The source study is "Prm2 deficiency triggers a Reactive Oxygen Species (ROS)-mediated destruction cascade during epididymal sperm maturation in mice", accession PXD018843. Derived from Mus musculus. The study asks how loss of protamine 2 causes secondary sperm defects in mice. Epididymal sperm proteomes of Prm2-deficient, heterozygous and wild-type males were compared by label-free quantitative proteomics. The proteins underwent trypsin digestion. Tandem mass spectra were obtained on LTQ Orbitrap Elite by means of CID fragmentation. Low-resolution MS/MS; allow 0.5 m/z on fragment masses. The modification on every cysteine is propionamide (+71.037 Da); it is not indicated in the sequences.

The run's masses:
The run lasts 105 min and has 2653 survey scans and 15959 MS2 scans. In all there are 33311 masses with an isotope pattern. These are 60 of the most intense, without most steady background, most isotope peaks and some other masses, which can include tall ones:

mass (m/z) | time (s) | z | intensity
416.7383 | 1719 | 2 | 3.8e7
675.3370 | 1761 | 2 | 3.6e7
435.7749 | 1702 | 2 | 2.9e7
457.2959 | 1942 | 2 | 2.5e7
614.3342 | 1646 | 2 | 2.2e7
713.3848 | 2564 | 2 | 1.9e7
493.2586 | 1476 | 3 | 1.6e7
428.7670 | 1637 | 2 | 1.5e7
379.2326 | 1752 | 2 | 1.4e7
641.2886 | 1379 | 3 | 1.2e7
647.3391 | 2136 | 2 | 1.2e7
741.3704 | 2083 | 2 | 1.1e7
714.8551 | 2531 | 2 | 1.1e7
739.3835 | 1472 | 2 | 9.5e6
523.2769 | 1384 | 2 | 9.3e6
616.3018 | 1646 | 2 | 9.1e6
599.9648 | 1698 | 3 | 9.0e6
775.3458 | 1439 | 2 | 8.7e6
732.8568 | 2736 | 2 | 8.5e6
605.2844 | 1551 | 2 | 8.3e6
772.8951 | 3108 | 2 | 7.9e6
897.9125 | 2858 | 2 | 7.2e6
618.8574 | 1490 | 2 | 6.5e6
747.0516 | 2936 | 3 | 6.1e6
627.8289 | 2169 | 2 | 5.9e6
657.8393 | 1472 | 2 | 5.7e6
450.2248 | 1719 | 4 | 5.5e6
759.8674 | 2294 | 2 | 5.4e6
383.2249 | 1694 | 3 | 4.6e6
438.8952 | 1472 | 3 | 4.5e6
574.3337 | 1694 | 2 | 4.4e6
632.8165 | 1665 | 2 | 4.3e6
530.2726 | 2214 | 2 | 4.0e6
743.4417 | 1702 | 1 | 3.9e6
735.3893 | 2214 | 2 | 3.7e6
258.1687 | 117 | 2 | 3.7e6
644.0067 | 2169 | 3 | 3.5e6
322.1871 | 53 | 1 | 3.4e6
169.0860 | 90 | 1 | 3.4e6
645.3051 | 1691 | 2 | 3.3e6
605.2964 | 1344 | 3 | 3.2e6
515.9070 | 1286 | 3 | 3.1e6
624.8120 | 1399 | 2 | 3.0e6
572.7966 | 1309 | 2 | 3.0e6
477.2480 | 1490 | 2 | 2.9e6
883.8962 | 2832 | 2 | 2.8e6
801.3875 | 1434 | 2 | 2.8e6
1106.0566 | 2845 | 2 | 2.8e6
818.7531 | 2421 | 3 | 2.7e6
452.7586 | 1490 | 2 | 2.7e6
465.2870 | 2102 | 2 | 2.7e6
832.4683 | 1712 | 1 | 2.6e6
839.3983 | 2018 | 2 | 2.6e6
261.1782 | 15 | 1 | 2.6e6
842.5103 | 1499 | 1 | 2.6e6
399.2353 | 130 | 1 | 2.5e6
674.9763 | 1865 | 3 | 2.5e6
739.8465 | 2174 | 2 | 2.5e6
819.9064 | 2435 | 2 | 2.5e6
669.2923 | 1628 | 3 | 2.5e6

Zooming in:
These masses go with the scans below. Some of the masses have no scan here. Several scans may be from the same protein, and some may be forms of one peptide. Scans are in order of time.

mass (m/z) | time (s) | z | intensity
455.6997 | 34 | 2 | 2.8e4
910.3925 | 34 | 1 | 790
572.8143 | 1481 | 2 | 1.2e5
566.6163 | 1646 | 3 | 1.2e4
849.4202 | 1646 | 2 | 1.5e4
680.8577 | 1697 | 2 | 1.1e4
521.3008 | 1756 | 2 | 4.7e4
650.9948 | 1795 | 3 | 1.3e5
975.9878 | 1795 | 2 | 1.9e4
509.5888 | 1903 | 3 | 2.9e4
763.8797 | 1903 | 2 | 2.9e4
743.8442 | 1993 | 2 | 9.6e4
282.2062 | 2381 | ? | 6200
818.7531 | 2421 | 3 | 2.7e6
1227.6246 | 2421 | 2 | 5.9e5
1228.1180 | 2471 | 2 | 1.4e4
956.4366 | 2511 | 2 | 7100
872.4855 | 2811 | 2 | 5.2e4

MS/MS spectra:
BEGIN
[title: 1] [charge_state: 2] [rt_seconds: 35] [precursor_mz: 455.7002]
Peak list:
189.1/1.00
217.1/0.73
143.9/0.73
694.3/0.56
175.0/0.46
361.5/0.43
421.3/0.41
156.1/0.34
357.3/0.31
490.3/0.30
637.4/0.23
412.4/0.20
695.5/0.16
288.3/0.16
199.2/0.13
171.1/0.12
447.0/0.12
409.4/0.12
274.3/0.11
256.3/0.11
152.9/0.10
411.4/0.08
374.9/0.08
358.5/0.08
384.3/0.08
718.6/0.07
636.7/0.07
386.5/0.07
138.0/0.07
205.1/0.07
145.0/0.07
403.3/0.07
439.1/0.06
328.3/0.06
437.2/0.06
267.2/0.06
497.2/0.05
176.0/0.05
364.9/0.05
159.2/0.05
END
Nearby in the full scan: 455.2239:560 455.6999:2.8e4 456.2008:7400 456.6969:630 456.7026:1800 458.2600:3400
Rank 1: DTGM[Oxidation]ESVR
Match confidence: near certain, 99%
From: Sperm microtubule inner protein 6 (SPMIP6, Q2MH31)
Annotation: 175.0 is y1; 189.1 is a2; 199.2 is b2-H2O; 217.1 is b2; 256.3 is b3-H2O or y2-H2O; 274.3 is y2 or b3; 361.5 is y3; 403.3 is b4-H2O; 421.3 is b4; 447.0 is precursor-H2O(2+); 490.3 is y4; 637.4 is y5 or b6; 694.3 is y6; 695.5 is y6 13C; 718.6 is b7-H2O

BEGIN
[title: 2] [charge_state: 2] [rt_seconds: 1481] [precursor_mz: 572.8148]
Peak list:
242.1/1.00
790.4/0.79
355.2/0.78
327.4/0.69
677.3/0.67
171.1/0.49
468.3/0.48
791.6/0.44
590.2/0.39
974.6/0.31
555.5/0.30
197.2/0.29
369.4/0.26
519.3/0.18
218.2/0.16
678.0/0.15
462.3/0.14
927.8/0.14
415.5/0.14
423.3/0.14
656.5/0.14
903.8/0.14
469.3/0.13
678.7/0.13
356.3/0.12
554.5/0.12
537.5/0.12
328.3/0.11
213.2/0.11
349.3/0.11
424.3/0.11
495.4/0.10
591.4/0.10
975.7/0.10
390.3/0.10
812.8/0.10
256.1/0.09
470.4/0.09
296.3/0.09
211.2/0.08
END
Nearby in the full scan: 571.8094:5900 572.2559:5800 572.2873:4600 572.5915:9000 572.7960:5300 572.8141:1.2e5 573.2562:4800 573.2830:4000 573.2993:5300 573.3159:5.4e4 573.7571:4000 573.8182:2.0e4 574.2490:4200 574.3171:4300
Rank 1: VAAIISAEGDAK
Match confidence: near certain, 99%
From: Prohibitin (1700071K01Rik, Q3V2K0)
Annotation: 171.1 is b2; 218.2 is y2; 242.1 is b3; 355.2 is b4; 356.3 is b4 13C; 390.3 is y4; 468.3 is b5; 469.3 is b5 13C; 519.3 is y5; 555.5 is b6; 590.2 is y6; 677.3 is y7; 790.4 is y8; 791.6 is y8 13C; 974.6 is y10; 975.7 is y10 13C

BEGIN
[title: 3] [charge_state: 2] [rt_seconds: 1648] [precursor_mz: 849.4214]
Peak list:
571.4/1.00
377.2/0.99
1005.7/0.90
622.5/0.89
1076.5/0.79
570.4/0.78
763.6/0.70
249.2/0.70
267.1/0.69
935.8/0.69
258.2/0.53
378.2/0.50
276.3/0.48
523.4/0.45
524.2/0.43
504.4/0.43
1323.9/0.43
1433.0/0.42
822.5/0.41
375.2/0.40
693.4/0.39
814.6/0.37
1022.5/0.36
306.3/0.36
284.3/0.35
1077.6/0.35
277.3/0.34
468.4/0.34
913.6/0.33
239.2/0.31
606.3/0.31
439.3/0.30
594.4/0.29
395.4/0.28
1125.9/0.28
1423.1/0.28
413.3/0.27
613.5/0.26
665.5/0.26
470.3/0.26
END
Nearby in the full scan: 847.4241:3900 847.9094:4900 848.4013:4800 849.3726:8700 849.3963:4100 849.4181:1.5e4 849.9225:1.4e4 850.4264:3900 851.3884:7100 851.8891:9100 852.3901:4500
Rank 1: HEQQVAELSTAEVEK
Match confidence: near certain, 99%
From: Uncharacterized protein C8orf74 homolog (Q80ZQ3)
Annotation: 239.2 is a2; 249.2 is b2-H2O; 267.1 is b2; 276.3 is y2; 375.2 is y3; 395.4 is b3; 468.4 is b8(2+); 504.4 is y4; 523.4 is b4; 594.4 is a5; 622.5 is b5; 665.5 is a6; 693.4 is b6; 763.6 is y7; 822.5 is b7; 1005.7 is y9; 1022.5 is b9; 1076.5 is y10; 1077.6 is y10 13C; 1323.9 is b12; 1423.1 is b13

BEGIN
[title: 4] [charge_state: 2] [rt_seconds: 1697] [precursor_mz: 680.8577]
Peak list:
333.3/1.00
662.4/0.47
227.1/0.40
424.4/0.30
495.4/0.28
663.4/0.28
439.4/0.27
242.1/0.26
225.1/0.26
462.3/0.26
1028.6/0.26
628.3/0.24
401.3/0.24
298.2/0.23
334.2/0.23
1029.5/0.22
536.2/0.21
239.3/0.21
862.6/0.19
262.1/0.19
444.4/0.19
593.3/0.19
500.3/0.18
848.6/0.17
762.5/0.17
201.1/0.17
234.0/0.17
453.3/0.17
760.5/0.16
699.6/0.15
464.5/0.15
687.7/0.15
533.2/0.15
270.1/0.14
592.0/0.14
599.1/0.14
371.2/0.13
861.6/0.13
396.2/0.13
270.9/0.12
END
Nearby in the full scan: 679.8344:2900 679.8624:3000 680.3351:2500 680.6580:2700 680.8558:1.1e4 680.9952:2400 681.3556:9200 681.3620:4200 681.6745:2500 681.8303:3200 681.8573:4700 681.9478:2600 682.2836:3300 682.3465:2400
Rank 1: KSFHQSLAEWK
Match confidence: very likely, 95%
From: Sodium/potassium-transporting ATPase subunit beta-3 (Atp1b3, P97370)
Annotation: 333.3 is y2; 444.4 is y3-H2O; 462.3 is y3; 500.3 is b4; 533.2 is y4; 628.3 is b5; 861.6 is y7; 1028.6 is b9

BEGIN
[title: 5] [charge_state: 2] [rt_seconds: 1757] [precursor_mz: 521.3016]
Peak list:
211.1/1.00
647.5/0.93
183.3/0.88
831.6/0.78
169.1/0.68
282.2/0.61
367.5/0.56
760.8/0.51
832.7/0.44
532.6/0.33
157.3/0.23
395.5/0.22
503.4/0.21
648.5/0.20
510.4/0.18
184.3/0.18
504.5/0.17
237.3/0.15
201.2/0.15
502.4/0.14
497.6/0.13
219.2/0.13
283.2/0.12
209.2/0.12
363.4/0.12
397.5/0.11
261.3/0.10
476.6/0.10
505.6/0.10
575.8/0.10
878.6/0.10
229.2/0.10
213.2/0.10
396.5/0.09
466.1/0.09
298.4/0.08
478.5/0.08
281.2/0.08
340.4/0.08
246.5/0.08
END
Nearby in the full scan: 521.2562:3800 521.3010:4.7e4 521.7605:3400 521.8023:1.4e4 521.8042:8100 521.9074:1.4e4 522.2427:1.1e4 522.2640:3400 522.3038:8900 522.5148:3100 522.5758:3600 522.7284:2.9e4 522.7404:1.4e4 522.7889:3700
Rank 1: LPAIDQASVK
Match confidence: near certain, 98%
From: RING-type E3 ubiquitin transferase (Marchf10, E9PX79)
Annotation: 183.3 is a2; 211.1 is b2; 229.2 is y2-NH3; 246.5 is y2; 282.2 is b3; 395.5 is b4; 510.4 is b5; 532.6 is y5; 647.5 is y6; 648.5 is y6 13C; 760.8 is y7; 831.6 is y8; 832.7 is y8 13C; 878.6 is b9-NH3

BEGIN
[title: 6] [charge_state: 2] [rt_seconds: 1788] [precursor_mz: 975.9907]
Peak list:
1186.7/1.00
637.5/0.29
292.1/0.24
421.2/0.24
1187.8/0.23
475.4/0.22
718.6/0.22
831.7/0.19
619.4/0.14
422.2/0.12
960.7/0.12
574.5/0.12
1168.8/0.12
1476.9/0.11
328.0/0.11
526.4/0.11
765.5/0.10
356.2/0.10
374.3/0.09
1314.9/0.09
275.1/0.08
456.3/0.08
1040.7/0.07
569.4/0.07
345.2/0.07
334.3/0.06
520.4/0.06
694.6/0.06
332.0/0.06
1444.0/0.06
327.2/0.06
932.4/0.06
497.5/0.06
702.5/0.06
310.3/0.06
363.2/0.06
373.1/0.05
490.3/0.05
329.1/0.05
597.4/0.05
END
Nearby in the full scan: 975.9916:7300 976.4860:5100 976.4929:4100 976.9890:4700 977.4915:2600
Rank 1: YQESEKPEELGSVTVQK
Match confidence: near certain, 99%
From: Mitochondrial carrier homolog 2 (Mtch2, Q791V5)
Annotation: 275.1 is y2 or b2-NH3; 292.1 is b2; 356.2 is y3-H2O; 374.3 is y3; 421.2 is b3; 475.4 is y4; 490.3 is b4-H2O; 574.5 is y5; 619.4 is b5-H2O; 637.5 is b5; 718.6 is y7; 765.5 is b6; 831.7 is y8; 960.7 is y9; 1168.8 is y11-H2O; 1186.7 is y11; 1187.8 is y11 13C; 1314.9 is y12; 1444.0 is y13; 1476.9 is b13

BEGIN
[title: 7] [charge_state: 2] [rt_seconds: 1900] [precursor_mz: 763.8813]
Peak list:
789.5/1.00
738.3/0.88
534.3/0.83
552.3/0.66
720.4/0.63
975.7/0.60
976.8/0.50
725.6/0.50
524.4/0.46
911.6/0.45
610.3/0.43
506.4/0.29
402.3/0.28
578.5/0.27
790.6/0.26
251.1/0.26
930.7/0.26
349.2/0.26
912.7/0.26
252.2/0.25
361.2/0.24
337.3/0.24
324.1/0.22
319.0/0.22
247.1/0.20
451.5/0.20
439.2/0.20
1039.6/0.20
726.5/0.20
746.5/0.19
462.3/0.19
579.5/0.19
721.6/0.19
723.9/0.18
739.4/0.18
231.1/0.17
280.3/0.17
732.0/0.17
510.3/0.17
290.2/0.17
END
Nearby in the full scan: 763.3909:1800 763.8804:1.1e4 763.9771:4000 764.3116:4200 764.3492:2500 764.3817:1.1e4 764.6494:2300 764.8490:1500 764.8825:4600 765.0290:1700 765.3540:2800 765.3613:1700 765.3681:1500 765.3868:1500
Rank 1: EDLGHGEPLLM[Oxidation]TAK
Match confidence: very likely, 90%
From: Protein STPG4 (Stpg4, Q9DAG5)
Annotation: 534.3 is b5-H2O; 552.3 is b5; 738.3 is b7; 739.4 is b7 13C; 789.5 is y7; 790.6 is y7 13C; 975.7 is y9

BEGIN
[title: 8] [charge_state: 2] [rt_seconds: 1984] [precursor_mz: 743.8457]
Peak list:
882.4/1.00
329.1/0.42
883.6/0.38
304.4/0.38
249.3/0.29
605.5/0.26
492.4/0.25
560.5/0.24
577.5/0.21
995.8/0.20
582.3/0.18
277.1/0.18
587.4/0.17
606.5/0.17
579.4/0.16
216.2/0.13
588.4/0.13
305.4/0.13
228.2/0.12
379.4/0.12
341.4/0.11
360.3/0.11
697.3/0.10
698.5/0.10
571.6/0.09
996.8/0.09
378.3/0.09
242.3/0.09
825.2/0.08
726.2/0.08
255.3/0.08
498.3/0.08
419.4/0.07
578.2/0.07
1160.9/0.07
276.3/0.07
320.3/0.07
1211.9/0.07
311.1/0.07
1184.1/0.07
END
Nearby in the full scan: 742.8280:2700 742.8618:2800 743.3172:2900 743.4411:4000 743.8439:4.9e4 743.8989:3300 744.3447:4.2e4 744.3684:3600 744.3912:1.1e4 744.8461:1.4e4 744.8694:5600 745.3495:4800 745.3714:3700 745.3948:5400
Rank 1: IYTNIGQDYDER
Match confidence: near certain, 99%
From: Prohibitin (1700071K01Rik, Q3V2K0)
Annotation: 249.3 is a2; 277.1 is b2; 304.4 is y2; 360.3 is b3-H2O; 378.3 is b3; 419.4 is y3; 492.4 is b4; 498.3 is y8(2+); 577.5 is a5; 582.3 is y4; 587.4 is b5-H2O; 605.5 is b5; 697.3 is y5; 825.2 is y6; 882.4 is y7; 883.6 is y7 13C

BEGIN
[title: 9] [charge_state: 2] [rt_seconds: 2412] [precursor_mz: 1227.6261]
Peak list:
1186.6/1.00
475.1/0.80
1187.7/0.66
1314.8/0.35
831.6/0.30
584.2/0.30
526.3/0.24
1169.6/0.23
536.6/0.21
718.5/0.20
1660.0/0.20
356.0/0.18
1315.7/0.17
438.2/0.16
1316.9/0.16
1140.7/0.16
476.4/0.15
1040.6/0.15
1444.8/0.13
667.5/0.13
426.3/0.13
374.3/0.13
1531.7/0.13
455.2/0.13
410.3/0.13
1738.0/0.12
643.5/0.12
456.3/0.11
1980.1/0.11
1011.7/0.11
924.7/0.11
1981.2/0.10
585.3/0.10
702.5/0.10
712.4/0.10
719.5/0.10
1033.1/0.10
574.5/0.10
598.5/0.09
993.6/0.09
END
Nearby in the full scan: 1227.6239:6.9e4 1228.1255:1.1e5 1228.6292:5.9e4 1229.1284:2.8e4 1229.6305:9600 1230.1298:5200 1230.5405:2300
Relative to scan 6, this peptide measures about 503.27 Da heavier. The peaks in common include that scan's y3, y4, y5, y7, y8, y11 and y12. Moved by the same mass: scan 6's b3 to 924.7 (b7 here), b5 to 1140.7 (b9 here), b13 to 1980.1 (b17 here).
Rank 1: VLQYYQESEKPEELGSVTVQK
Match confidence: near certain, 99%
From: Mitochondrial carrier homolog 2 (Mtch2, Q791V5)
Annotation: 374.3 is y3; 475.1 is y4; 536.6 is y10-H2O(2+); 574.5 is y5; 643.5 is y6-H2O; 667.5 is b5; 718.5 is y7; 719.5 is y7 13C; 831.6 is y8; 924.7 is b7; 993.6 is b8-H2O; 1011.7 is b8; 1140.7 is b9; 1186.6 is y11; 1187.7 is y11 13C; 1314.8 is y12; 1315.7 is y12 13C; 1660.0 is y15; 1980.1 is b17; 1981.2 is b17 13C

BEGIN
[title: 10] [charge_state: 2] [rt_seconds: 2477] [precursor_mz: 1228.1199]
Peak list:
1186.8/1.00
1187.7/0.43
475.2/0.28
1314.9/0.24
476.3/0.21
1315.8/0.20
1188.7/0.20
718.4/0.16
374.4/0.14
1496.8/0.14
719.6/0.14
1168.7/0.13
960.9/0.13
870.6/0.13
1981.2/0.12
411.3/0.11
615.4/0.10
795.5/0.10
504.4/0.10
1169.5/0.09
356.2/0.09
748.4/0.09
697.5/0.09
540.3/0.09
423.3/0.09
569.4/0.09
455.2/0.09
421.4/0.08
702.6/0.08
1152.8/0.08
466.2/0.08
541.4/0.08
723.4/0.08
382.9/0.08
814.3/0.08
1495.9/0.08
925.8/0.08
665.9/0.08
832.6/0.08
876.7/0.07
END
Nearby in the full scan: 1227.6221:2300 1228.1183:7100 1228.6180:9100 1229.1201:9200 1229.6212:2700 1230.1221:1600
Rank 1: VLQYYQ[Deamidated]ESEKPEELGSVTVQK
Match confidence: long shot, 35%
Other candidates: VLQYYQESEKPEELGSVTVQ[Deamidated]K (long shot, 20%); VLQ[Deamidated]YYQESEKPEELGSVTVQK (long shot, 10%); VLQYYQESEKPEELGSVTVQK via the M+1 peak (long shot, 5%); none of these (long shot, 30%)
From: Mitochondrial carrier homolog 2 (Mtch2, Q791V5), if the peptide is right
Annotation (first sequence): 356.2 is y3-H2O; 374.4 is y3; 475.2 is y4; 504.4 is b4; 718.4 is y7; 748.4 is b12(2+); 925.8 is b7; 960.9 is y9; 1168.7 is y11-H2O; 1186.8 is y11; 1187.7 is y11 13C; 1314.9 is y12; 1315.8 is y12 13C; 1495.9 is b12; 1981.2 is b17

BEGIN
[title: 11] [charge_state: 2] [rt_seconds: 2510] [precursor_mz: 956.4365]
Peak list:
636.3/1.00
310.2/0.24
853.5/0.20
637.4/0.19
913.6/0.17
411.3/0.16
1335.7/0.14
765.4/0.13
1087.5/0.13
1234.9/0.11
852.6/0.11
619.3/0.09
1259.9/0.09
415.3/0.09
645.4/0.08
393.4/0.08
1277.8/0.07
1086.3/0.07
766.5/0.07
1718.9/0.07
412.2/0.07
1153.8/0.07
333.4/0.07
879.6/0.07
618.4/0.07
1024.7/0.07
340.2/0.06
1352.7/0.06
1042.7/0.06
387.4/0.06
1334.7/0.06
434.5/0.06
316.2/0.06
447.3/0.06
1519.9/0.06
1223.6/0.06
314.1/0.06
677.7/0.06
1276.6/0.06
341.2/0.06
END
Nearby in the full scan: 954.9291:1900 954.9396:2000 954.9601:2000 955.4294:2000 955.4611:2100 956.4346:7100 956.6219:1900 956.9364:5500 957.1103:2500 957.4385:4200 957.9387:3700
Rank 1: TALEYTFSM[Oxidation]SEPQTYK
Match confidence: near certain, 99%
From: Sodium/potassium-transporting ATPase subunit beta-3 (Atp1b3, P97370)
Annotation: 310.2 is y2; 387.4 is a4; 393.4 is y3-H2O; 411.3 is y3; 415.3 is b4; 618.4 is y5-H2O; 619.3 is y5-NH3; 636.3 is y5; 637.4 is y5 13C; 765.4 is y6; 766.5 is y6 13C; 852.6 is y7; 913.6 is b8; 1086.3 is y9; 1276.6 is b11; 1334.7 is y11

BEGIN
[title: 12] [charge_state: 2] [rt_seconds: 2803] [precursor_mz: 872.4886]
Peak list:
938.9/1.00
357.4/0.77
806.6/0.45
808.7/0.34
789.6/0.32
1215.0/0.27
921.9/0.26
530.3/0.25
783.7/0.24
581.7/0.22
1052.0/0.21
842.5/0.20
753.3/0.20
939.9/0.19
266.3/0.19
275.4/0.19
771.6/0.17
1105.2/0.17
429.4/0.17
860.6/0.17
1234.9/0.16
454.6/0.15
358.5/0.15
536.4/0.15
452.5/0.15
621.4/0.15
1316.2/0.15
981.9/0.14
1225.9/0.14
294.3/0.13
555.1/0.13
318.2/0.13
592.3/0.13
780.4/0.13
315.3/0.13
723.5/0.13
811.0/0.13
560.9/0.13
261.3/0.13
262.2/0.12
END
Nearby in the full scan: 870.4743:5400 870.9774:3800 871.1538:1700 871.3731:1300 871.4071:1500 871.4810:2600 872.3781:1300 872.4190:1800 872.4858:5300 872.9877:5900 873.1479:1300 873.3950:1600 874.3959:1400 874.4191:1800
Rank 1: SQNVTYLPVGQTVPLK
Match confidence: very likely, 90%
From: Prohibitin (1700071K01Rik, Q3V2K0)
Annotation: 357.4 is y3; 358.5 is y3 13C; 429.4 is b4; 530.3 is b5; 789.6 is b7-NH3; 806.6 is b7; 938.9 is y9; 939.9 is y9 13C; 1052.0 is y10; 1215.0 is y11; 1316.2 is y12

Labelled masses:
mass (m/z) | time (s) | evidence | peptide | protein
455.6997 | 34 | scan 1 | DTGM[Oxidation]ESVR | SPMIP6
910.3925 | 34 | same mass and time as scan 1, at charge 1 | DTGM[Oxidation]ESVR | SPMIP6
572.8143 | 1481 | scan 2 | VAAIISAEGDAK | Prohibitin (Q3V2K0)
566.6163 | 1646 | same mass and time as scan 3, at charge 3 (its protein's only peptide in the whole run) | HEQQVAELSTAEVEK | Uncharacterized protein C8orf74 homolog (Q80ZQ3) (rests on one peptide)
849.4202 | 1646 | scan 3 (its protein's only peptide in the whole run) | HEQQVAELSTAEVEK | Uncharacterized protein C8orf74 homolog (Q80ZQ3) (rests on one peptide)
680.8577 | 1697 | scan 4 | KSFHQSLAEWK | Atp1b3
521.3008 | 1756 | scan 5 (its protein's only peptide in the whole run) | LPAIDQASVK | Marchf10 (rests on one peptide)
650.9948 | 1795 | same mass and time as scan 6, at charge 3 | YQESEKPEELGSVTVQK | Mtch2
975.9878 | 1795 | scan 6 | YQESEKPEELGSVTVQK | Mtch2
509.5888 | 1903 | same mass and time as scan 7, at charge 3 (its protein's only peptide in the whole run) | EDLGHGEPLLM[Oxidation]TAK | Stpg4 (rests on one peptide)
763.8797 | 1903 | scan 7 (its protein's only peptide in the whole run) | EDLGHGEPLLM[Oxidation]TAK | Stpg4 (rests on one peptide)
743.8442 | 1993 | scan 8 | IYTNIGQDYDER | Prohibitin (Q3V2K0)
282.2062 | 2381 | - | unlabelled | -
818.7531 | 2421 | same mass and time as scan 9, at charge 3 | VLQYYQESEKPEELGSVTVQK | Mtch2
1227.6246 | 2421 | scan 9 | VLQYYQESEKPEELGSVTVQK | Mtch2
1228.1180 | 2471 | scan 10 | VLQYYQ[Deamidated]ESEKPEELGSVTVQK (only a guess) | Mtch2, if the peptide is right
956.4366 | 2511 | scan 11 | TALEYTFSM[Oxidation]SEPQTYK | Atp1b3
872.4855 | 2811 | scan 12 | SQNVTYLPVGQTVPLK | Prohibitin (Q3V2K0)

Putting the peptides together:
- Scans 2, 8 and 12: 3 peptides of Prohibitin (1700071K01Rik, Q3V2K0). These scans cover residues 106-117, 208-219 and 254-269 of its 271 residues.
- Scans 4 and 11: 2 peptides of Sodium/potassium-transporting ATPase subunit beta-3 (Atp1b3, P97370). These scans cover residues 7-17 and 89-104 of its 278 residues.
- Scans 6 and 9: 2 peptides of Mitochondrial carrier homolog 2 (Mtch2, Q791V5). These scans cover residues 91-111 of its 303 residues. Scan 10 may belong here too.